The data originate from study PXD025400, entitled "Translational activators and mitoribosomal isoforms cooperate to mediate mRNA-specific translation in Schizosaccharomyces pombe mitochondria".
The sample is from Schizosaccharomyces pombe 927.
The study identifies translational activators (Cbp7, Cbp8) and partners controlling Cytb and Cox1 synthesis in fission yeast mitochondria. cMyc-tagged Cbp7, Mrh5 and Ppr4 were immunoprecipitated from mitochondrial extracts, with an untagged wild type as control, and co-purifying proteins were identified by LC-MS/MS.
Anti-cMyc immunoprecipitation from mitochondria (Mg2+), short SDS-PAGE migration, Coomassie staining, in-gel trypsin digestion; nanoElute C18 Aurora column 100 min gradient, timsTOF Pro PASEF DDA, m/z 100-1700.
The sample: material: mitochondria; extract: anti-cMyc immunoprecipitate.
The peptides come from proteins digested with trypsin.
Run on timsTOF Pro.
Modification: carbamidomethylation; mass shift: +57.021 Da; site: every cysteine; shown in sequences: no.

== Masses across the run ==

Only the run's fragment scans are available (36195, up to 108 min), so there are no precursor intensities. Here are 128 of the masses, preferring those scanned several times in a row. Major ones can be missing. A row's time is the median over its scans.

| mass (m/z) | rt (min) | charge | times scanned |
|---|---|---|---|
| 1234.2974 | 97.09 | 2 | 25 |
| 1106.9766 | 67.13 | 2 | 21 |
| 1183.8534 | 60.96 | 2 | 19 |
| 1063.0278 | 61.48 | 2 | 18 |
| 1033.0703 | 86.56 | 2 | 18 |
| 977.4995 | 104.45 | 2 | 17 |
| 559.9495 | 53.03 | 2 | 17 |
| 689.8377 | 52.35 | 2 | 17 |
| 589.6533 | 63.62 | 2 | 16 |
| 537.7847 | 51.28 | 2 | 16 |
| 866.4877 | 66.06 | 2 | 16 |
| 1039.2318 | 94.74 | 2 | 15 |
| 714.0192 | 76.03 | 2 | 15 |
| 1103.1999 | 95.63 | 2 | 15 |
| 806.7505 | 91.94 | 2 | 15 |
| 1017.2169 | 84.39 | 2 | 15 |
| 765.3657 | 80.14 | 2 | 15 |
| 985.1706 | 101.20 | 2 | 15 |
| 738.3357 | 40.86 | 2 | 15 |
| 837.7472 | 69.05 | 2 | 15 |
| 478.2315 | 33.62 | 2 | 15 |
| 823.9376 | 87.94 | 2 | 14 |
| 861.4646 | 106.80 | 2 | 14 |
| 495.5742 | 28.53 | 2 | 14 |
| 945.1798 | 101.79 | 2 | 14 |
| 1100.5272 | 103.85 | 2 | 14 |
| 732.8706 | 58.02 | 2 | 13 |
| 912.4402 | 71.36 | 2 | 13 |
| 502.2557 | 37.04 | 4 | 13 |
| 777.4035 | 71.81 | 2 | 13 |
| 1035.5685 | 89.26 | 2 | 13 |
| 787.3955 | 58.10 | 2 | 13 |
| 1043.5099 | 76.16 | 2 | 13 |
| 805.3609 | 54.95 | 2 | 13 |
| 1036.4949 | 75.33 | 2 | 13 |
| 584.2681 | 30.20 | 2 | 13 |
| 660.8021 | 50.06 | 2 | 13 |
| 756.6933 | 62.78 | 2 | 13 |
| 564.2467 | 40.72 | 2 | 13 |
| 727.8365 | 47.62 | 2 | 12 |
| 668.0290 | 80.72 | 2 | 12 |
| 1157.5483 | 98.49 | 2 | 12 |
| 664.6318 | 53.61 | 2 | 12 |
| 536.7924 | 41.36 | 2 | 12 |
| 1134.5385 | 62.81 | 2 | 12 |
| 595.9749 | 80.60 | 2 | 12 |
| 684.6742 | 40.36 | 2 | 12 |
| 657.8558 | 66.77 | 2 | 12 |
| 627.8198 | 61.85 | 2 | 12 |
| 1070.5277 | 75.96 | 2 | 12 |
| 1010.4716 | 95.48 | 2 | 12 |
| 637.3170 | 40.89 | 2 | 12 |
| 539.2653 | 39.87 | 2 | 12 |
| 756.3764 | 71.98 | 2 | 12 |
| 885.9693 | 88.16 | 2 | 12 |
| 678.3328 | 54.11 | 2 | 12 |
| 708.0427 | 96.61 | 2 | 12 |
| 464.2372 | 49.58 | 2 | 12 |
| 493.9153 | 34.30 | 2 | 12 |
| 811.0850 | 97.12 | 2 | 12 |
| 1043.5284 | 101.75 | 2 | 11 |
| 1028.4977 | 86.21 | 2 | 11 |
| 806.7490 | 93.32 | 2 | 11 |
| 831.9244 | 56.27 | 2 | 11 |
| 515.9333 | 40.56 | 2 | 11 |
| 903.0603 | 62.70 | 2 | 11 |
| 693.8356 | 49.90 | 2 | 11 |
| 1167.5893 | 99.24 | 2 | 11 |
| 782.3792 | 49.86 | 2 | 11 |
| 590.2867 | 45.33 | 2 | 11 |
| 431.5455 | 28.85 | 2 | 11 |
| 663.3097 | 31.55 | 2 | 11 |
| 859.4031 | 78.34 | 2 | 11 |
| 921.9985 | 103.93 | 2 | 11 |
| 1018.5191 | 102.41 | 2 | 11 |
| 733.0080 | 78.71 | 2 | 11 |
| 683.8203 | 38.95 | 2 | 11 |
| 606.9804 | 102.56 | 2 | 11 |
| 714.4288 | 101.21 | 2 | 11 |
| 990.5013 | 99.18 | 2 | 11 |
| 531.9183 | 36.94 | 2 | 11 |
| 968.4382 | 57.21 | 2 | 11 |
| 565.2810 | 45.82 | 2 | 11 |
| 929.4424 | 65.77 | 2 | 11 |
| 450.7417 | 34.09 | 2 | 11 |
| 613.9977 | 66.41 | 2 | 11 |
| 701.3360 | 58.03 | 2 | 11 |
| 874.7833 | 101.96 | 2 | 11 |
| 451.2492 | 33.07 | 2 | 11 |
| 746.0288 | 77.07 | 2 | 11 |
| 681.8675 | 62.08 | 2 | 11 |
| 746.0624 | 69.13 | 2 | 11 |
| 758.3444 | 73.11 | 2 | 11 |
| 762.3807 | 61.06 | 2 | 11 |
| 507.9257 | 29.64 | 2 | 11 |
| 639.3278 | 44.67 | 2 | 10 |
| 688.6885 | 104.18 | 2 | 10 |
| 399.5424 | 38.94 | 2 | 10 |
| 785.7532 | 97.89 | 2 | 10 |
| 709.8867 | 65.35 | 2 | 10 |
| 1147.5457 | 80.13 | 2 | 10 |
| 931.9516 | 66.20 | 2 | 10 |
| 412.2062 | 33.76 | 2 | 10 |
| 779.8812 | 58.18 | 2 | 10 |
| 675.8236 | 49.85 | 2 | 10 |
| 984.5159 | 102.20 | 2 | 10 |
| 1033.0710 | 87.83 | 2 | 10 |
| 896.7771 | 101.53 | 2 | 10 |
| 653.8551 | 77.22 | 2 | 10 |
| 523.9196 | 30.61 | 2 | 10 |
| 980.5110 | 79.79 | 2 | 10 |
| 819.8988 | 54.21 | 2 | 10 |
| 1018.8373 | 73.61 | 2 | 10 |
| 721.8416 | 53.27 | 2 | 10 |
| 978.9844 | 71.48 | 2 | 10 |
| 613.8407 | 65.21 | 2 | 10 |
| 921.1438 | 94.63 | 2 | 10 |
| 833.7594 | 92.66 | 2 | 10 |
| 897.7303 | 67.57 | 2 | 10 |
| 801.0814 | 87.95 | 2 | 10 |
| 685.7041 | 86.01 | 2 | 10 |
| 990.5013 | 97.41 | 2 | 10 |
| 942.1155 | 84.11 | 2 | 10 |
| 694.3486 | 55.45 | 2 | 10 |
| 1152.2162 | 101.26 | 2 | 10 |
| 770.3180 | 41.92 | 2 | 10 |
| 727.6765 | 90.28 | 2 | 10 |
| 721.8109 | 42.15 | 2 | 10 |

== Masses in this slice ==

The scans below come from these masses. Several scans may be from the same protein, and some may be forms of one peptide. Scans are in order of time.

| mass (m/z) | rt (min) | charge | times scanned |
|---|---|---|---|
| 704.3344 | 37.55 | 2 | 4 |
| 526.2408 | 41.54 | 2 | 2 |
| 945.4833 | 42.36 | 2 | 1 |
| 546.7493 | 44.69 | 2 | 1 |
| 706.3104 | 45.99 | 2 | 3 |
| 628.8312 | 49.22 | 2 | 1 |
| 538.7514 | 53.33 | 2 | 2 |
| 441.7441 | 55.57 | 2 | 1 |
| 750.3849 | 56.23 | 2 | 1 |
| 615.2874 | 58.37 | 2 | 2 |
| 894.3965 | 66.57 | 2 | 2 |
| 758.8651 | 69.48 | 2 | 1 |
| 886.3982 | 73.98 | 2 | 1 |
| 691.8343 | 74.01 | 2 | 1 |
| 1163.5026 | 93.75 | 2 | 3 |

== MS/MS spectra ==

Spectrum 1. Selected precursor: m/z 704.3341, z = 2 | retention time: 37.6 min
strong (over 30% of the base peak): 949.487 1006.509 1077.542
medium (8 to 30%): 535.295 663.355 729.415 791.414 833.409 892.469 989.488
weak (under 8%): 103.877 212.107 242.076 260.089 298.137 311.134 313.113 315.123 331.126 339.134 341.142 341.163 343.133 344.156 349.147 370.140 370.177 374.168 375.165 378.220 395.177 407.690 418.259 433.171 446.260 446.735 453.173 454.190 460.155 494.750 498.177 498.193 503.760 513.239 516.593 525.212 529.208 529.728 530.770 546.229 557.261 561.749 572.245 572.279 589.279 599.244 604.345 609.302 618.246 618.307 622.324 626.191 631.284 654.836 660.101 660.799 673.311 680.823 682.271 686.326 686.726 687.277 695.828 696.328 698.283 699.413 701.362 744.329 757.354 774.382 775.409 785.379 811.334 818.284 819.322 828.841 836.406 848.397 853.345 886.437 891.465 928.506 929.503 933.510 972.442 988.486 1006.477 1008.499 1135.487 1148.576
Assignments: y4+ 535.295 | y5+ 663.355 | y6+ 791.414 | y7+ 892.469 | y7++ 446.735 | y8+ 949.487 | y9+ 1006.509 | y9++ 503.760 | y10+ 1077.542 | y11+ 1148.576 | y12++ 618.307 | b3+ 260.089 | b4+ 331.126 | y6-NH3+ 774.382 | y9-H2O+ 988.486 | y9-NH3+ 989.488 | y9-H2O++ 494.750 | y10-NH3++ 530.770 | y12-H2O++ 609.302 | b3-H2O+ 242.076 | b4-H2O+ 313.113 | b7-H2O+ 498.193 | b8-H2O+ 599.244 | p-NH3++ 695.828 | int(GGTQ) 344.156 | p-NH3++ isotope 696.328
Assignment: GDSAAGGTQQNFVR
Estimated probability: 0.99
Lower-ranked matches: -

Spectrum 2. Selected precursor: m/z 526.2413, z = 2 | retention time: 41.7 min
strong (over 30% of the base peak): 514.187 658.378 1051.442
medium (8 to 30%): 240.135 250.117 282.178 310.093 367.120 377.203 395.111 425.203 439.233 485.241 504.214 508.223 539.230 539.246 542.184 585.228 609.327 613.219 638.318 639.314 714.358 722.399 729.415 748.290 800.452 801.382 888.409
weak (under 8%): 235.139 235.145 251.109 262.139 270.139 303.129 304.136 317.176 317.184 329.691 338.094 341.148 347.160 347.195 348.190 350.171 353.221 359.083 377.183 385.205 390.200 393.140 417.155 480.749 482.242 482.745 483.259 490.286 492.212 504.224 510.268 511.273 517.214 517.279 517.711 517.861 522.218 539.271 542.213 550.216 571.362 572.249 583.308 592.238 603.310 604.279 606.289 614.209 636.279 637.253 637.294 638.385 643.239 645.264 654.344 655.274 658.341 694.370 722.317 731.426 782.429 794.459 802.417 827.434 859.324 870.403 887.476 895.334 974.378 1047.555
Assignments: y2+ 262.139 | y3+ 425.203 | y4+ 539.246 | y5+ 638.318 | y6+ 801.382 | y7+ 888.409 | y4-NH3+ 522.218 | y7-H2O+ 870.403
Assignment: YSYVNYDK
Estimated probability: 0.90
Lower-ranked matches: -

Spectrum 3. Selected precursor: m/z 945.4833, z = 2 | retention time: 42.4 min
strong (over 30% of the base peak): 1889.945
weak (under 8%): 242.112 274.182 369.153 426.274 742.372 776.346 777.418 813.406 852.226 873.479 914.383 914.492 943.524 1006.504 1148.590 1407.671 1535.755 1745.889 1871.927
Against scan 1, this peptide measures about 482.30 Da heavier. Recurring here: scan 1's y9+ and y11+. Shifted by that mass: scan 1's b3+ to 742.372 (b8+ here), b4+ to 813.406 (b9+ here).
Assignments: y9+ 1006.504 | y11+ 1148.590 | y14+ 1407.671 | y15+ 1535.755 | y17+ 1745.889 | b3+ 242.112 | b8+ 742.372 | b9+ 813.406 | p+ 1889.945
Assignment: GSPIKGDSAAGGTQQNFVR
Estimated probability: 0.90
Lower-ranked matches: -

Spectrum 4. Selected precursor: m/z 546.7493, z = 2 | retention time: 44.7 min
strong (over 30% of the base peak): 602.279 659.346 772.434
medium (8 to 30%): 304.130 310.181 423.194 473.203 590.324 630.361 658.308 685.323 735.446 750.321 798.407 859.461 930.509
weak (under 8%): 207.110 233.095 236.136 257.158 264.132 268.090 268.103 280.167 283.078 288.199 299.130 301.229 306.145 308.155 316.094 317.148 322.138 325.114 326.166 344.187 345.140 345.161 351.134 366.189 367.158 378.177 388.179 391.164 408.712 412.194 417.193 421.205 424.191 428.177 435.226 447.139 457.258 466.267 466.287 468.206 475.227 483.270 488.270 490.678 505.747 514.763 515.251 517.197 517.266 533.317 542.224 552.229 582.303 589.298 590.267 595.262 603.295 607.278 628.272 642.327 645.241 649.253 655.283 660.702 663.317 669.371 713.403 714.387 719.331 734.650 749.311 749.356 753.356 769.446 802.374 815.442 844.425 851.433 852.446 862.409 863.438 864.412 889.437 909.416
Assignments: y2+ 310.181 | y4+ 602.279 | y5+ 749.311 | y6+ 862.409 | b3+ 344.187 | y3-H2O+ 421.205 | y5-CH4SO+ 685.323 | y6-CH4SO+ 798.407 | y6-NH3++ 423.194 | b3-H2O+ 326.166 | b4-H2O+ 473.203 | b6-CH4SO+ 719.331
Assignment: ETLM(+15.99)YEYK
Estimated probability: 0.90
Lower-ranked matches: -

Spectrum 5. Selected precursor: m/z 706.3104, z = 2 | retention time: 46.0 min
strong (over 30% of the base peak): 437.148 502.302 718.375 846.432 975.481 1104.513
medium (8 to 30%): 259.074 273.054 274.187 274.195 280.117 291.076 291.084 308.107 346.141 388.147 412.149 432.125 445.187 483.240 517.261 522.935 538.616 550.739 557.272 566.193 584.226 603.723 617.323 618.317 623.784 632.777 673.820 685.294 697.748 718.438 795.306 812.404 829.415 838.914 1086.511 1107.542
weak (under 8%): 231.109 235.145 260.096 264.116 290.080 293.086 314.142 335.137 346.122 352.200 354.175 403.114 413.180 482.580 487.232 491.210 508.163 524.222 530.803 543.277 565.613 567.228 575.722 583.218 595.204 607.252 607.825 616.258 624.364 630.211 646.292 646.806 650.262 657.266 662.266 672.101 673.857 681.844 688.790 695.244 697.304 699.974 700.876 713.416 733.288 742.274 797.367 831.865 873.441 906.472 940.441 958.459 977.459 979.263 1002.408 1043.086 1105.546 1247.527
Assignments: y2+ 274.187 | y4+ 502.302 | y5+ 617.323 | y6+ 718.375 | y7+ 846.432 | y8+ 975.481 | y9+ 1104.513 | y10++ 632.777 | b2+ 308.107 | b3+ 437.148 | b4+ 566.193 | b6+ 795.306 | y7-NH3+ 829.415 | y8-NH3+ 958.459 | y9-H2O+ 1086.511 | y10-NH3+ 1247.527 | y10-H2O++ 623.784 | p-H2O++ 697.304 | int(CE) 290.080
Assignment: FCEEQTDEVVR
Estimated probability: 0.99
Lower-ranked matches: -

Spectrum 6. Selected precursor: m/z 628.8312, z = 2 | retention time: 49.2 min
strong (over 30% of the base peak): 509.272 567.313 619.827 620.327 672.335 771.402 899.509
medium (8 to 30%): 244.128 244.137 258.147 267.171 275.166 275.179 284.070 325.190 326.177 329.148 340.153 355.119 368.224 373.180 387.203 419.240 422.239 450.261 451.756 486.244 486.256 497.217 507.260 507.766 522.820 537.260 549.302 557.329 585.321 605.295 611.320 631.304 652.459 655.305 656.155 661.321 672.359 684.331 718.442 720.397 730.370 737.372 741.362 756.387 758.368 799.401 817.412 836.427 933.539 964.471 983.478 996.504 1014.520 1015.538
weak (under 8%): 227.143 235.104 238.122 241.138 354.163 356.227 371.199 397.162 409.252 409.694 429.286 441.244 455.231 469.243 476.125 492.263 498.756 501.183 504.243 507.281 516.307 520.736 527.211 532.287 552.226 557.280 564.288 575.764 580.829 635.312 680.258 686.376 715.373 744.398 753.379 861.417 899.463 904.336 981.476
Assignments: y3+ 422.239 | y4+ 509.272 | y5+ 672.335 | y6+ 771.402 | y8+ 1014.520 | y8++ 507.766 | b4+ 486.256 | b5+ 585.321 | y2-NH3+ 258.147 | y5-NH3+ 655.305 | y7-H2O++ 441.244 | y8-H2O++ 498.756 | b3-H2O+ 340.153 | b5-H2O+ 567.313 | b6-H2O+ 730.370 | b7-H2O+ 817.412 | b8-H2O+ 964.471 | a5+ 557.329 | p-H2O++ 619.827 | int(DK) 244.128 | p-H2O++ isotope 620.327
Assignment: ELDKVYSFQK
Estimated probability: 0.99
Lower-ranked matches: -

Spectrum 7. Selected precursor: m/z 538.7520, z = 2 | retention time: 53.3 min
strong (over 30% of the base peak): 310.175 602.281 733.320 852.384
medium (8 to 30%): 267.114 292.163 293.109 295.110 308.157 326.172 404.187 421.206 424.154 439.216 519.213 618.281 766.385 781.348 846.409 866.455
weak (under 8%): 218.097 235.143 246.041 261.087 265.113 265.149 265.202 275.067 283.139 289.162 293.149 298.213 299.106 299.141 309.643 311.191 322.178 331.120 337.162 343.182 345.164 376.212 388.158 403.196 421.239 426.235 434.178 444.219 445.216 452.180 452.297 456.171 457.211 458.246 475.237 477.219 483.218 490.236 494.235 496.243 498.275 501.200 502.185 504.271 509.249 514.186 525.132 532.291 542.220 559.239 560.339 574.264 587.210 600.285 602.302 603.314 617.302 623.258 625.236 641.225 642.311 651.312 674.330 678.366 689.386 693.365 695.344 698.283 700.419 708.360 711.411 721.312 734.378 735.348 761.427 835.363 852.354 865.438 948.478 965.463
Relative to scan 4, this peptide measures about 15.99 Da lighter. Shared peaks include scan 4's y2+ and y4+. Moved by the same mass: that scan's y5+ to 733.320, y6+ to 846.409.
Assignments: y2+ 310.175 | y3+ 439.216 | y4+ 602.281 | y5+ 733.320 | y6+ 846.409 | y2-H2O+ 292.163 | y2-NH3+ 293.149 | y3-H2O+ 421.206 | b3-H2O+ 326.172 | b4-H2O+ 457.211 | int(MYE) 424.154 | int(YEY) 456.171
Assignment: ETLMYEYK
Estimated probability: 0.99
Lower-ranked matches: -

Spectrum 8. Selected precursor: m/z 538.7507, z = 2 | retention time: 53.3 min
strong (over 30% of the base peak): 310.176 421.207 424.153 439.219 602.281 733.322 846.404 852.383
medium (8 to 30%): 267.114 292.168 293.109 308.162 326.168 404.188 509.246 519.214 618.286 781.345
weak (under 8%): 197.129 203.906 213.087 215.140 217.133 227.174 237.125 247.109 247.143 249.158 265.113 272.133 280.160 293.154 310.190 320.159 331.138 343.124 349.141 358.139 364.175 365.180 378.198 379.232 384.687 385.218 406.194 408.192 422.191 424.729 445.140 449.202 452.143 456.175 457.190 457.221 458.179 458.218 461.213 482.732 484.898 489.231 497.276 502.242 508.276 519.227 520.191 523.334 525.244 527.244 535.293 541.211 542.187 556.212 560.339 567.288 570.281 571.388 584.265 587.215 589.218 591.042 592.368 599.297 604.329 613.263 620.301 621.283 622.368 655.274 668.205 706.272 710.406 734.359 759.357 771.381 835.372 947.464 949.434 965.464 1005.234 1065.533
The same precursor as scan 7 and at about the same time. Recurring here: that scan's y2+, y3+, y4+, y5+ and y6+.
Assignments: y2+ 310.176 | y3+ 439.219 | y4+ 602.281 | y5+ 733.322 | y6+ 846.404 | y3-H2O+ 421.207 | y3-NH3+ 422.191 | y4-H2O+ 584.265 | b2-H2O+ 213.087 | b3-H2O+ 326.168 | int(TL-H2O) 197.129 | int(TL) 215.140 | int(LMY) 408.192 | int(MYE) 424.153 | int(YEY) 456.175 | int(TLMY) 509.246 | int(MYEY) 587.215
Assignment: ETLMYEYK
Estimated probability: 0.99
Lower-ranked matches: -

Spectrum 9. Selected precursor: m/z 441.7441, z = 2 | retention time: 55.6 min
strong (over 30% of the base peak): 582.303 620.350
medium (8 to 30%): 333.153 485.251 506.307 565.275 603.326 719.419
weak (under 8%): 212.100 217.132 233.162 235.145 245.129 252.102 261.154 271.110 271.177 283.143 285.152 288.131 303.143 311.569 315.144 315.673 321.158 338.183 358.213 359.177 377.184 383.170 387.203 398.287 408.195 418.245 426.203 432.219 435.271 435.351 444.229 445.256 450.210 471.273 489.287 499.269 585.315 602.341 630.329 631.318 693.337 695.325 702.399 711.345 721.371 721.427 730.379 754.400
Assignments: y3+ 435.271 | y4+ 506.307 | y5+ 620.350 | y6+ 719.419 | b3+ 377.184 | y2-NH3+ 271.177 | y3-NH3+ 418.245 | y4-NH3+ 489.287 | y5-NH3+ 603.326 | y6-NH3+ 702.399 | b2-H2O+ 245.129 | a2+ 235.145 | int(NAF) 333.153
Assignment: YVNAFLR
Estimated probability: 0.99
Lower-ranked matches: -

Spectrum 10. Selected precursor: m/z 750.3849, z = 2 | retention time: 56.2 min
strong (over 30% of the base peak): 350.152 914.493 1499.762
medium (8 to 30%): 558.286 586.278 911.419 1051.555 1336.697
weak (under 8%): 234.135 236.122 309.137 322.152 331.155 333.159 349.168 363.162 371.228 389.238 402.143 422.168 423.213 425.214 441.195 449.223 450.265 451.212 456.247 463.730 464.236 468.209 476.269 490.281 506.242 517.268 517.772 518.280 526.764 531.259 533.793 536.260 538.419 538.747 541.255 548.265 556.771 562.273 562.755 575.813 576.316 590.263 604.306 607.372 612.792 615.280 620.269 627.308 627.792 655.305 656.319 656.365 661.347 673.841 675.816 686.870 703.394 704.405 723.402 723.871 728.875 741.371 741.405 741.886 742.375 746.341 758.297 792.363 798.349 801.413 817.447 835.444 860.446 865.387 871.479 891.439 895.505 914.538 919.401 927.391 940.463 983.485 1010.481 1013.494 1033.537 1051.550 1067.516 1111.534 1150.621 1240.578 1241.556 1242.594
Assignments: y3+ 389.238 | y4+ 490.281 | y6+ 703.394 | y7+ 817.447 | y8+ 914.493 | y9+ 1051.555 | y10+ 1150.621 | y10++ 575.813 | y11+ 1336.697 | b2+ 350.152 | b3+ 449.223 | b4+ 586.278 | b7+ 911.419 | b8+ 1010.481 | b9+ 1111.534 | b10+ 1240.578 | y3-H2O+ 371.228 | y9-H2O+ 1033.537 | y9-H2O++ 517.268 | y9-NH3++ 517.772 | a2+ 322.152 | a4+ 558.286 | p-H2O++ 741.371 | p-NH3++ 741.886 | p+ 1499.762 | int(WVH) 423.213 | int(PNNV) 425.214 | int(PNNVTE) 655.305
Assignment: YWVHPNNVTELK
Estimated probability: 0.99
Lower-ranked matches: -

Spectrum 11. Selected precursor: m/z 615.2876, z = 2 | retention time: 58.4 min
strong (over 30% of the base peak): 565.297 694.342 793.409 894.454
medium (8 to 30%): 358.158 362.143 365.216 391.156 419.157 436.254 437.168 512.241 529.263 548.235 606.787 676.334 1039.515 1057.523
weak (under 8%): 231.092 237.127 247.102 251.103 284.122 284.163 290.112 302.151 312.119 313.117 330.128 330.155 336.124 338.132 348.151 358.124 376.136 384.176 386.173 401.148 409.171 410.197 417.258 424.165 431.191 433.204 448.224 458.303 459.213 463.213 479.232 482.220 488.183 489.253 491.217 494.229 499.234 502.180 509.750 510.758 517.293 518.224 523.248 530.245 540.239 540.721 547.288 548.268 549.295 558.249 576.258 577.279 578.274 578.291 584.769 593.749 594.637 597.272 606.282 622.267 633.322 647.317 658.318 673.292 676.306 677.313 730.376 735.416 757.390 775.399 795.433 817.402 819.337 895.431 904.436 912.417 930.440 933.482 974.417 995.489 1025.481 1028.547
Assignments: y3+ 365.216 | y4+ 436.254 | y5+ 565.297 | y6+ 694.342 | y7+ 793.409 | y8+ 894.454 | y9+ 1057.523 | y9++ 529.263 | b3+ 336.124 | b4+ 437.168 | y5-H2O+ 547.288 | y5-NH3+ 548.268 | y6-H2O+ 676.334 | y6-NH3+ 677.313 | y7-H2O+ 775.399 | y9-H2O+ 1039.515 | b4-H2O+ 419.157 | b5-H2O+ 518.224 | a4+ 409.171 | p-H2O++ 606.282 | int(EEA-H2O) 312.119 | int(EEA) 330.128 | int(VEE) 358.158
Assignment: GDYTVEEAFAK
Estimated probability: 0.99
Lower-ranked matches: -

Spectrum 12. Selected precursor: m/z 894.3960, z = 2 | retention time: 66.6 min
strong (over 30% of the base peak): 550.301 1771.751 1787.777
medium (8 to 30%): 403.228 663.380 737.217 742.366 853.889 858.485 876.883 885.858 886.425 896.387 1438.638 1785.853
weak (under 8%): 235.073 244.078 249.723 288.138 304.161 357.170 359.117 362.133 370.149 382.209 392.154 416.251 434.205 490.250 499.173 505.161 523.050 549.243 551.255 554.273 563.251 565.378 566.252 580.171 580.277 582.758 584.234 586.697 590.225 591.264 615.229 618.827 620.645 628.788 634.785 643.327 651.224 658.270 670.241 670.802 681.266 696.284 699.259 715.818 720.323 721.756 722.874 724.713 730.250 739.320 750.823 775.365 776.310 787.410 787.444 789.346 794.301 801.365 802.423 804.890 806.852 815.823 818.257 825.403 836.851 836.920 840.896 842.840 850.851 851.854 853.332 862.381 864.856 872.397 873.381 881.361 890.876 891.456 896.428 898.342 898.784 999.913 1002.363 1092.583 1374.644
Assignments: y2+ 304.161 | y3+ 403.228 | y4+ 550.301 | y5+ 663.380 | y7+ 891.456 | y12+ 1438.638 | y13++ 801.365 | y12-CH4SO+ 1374.644 | b5-NH3+ 651.224 | p+ 1787.777
Assignment: WYGNM(+15.99)DNNNIFVER
Estimated probability: 0.99
Lower-ranked matches: -

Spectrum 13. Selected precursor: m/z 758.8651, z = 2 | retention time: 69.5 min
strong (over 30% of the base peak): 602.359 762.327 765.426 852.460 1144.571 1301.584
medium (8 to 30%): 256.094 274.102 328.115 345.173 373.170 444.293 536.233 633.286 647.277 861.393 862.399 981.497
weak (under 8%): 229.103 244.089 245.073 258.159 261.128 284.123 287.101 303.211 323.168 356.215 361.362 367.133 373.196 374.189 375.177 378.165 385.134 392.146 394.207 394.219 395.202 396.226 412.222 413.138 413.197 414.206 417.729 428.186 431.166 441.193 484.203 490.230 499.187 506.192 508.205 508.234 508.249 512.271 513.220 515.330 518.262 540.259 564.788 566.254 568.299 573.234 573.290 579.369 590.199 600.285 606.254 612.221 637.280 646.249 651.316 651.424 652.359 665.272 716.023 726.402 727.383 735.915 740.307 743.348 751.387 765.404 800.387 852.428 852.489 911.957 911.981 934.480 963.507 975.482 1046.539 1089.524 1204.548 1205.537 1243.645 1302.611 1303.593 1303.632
Assignments: y4+ 444.293 | y5+ 515.330 | y6+ 602.359 | y7+ 765.426 | y8+ 852.460 | y9+ 981.497 | y10+ 1144.571 | y11+ 1243.645 | b3+ 274.102 | b4+ 373.170 | b5+ 536.233 | b6+ 665.272 | y8-H2O++ 417.729 | b3-H2O+ 256.094 | b6-H2O+ 647.277 | a6+ 637.280 | int(DVY) 378.165
Assignment: ASDVYESYSALVGR
Estimated probability: 0.90
Lower-ranked matches: -
Probably co-isolated: TIPDDLVEDEVDR, charge 2, m/z 758.36; its peaks: y5+ 633.286 | y6+ 762.327 | y7+ 861.393 | y11+ 1301.584

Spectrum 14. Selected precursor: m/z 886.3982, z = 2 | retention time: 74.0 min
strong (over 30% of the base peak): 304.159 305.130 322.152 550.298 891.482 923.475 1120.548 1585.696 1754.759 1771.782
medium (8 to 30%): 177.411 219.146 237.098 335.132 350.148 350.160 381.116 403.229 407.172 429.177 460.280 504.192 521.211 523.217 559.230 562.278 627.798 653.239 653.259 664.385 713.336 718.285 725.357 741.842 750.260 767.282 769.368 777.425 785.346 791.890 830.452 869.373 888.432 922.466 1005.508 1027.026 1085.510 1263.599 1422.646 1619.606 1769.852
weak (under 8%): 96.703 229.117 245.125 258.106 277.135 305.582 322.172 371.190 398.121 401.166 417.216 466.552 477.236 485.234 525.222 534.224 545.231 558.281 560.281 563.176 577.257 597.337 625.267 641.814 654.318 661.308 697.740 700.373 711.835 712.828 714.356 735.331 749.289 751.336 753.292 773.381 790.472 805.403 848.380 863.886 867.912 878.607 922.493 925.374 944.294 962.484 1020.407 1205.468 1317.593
Against scan 12, this peptide measures about 16.00 Da lighter. Recurring here: that scan's y2+, y3+ and y4+. Moved by the same mass: scan 12's y12+ to 1422.646.
Assignments: y2+ 304.159 | y3+ 403.229 | y4+ 550.298 | y6+ 777.425 | y7+ 891.482 | y8+ 1005.508 | y9+ 1120.548 | y12+ 1422.646 | y12++ 711.835 | y13+ 1585.696 | b2+ 350.148 | b3+ 407.172 | b4+ 521.211 | b6+ 767.282 | b4-NH3+ 504.192 | b6-NH3+ 750.260 | b10-NH3+ 1205.468 | a2+ 322.152 | p+ 1771.782 | int(YGN) 335.132
Assignment: WYGNMDNNNIFVER
Estimated probability: 0.99
Lower-ranked matches: -

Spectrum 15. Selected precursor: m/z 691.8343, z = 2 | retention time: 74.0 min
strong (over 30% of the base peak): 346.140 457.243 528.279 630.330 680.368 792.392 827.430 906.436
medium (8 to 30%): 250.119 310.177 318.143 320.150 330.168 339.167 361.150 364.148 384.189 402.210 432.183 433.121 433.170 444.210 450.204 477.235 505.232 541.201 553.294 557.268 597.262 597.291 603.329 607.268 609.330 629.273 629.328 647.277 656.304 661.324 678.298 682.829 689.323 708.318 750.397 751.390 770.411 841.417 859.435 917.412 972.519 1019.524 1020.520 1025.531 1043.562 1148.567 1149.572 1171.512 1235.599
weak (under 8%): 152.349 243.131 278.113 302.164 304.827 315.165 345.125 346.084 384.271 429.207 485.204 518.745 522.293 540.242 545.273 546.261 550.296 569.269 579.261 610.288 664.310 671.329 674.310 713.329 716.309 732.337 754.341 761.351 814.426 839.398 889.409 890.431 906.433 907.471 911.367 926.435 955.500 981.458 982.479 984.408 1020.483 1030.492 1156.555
Assignments: y2+ 310.177 | y3+ 457.243 | y4+ 528.279 | y5+ 629.328 | y5++ 315.165 | y6+ 792.392 | y7+ 906.436 | y8+ 1019.524 | y9+ 1148.567 | y10+ 1235.599 | b3+ 364.148 | b4+ 477.235 | b6+ 754.341 | b8+ 926.435 | y7-NH3+ 889.409 | b3-H2O+ 346.140 | p-H2O++ 682.829 | int(SEL) 330.168 | int(SELN) 444.210 | y8+ isotope 1020.520
Assignment: FSELNYTAFYK
Estimated probability: 0.99
Lower-ranked matches: -

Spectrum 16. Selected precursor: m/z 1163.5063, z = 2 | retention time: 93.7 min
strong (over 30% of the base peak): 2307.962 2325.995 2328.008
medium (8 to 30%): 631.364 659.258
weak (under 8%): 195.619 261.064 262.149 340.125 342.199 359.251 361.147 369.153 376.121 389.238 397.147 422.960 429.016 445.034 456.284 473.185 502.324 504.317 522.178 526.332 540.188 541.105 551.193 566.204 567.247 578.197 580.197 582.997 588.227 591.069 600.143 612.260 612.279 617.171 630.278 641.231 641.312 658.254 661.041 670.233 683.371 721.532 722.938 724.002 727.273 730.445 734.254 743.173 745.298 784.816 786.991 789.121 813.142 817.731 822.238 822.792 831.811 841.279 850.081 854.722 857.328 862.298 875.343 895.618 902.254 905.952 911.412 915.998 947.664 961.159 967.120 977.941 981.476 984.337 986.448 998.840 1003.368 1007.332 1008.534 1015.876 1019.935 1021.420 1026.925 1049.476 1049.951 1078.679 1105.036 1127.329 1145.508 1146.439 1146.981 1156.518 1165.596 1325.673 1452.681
Assignments: y3+ 389.238 | y4+ 502.324 | y5+ 631.364 | y6+ 730.445 | y12+ 1452.681 | b6+ 658.254 | b7+ 745.298 | b9+ 1003.368 | b3-H2O+ 340.125 | b4-H2O+ 397.147 | b6-NH3+ 641.231 | b7-H2O+ 727.273 | p+ 2325.995
Assignment: NDQGGWSEEDESDFVELLEK
Estimated probability: 0.90
Lower-ranked matches: -

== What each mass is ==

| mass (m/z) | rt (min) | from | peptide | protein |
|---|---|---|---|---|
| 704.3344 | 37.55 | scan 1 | GDSAAGGTQQNFVR | vtc4 |
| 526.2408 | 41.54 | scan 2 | YSYVNYDK | vtc4 |
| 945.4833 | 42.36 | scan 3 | GSPIKGDSAAGGTQQNFVR | vtc4 |
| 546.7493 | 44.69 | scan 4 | ETLM(+15.99)YEYK | vtc4 |
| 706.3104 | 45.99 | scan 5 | FCEEQTDEVVR | vtc4 |
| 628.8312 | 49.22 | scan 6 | ELDKVYSFQK | vtc4 |
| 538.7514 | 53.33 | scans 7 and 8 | ETLMYEYK | vtc4 |
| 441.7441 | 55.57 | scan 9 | YVNAFLR | vtc4 |
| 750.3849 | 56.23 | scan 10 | YWVHPNNVTELK | vtc4 |
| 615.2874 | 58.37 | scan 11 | GDYTVEEAFAK | vtc4 |
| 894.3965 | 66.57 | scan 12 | WYGNM(+15.99)DNNNIFVER | vtc4 |
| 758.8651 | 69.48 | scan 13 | ASDVYESYSALVGR | - |
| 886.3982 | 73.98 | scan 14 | WYGNMDNNNIFVER | vtc4 |
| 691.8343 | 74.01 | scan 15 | FSELNYTAFYK | vtc4 |
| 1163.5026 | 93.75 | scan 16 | NDQGGWSEEDESDFVELLEK | vtc4 |

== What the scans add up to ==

- Scans 1, 2, 3, 4, 5, 6, 7, 8, 9, 10, 11, 12, 14, 15 and 16: 12 peptides of Vacuolar transporter chaperone complex subunit 4 (vtc4, P78810). These scans cover residues 9-24, 33-62, 74-84, 117-127, 176-194, 199-210, 265-278 and 301-318 of its 721 residues.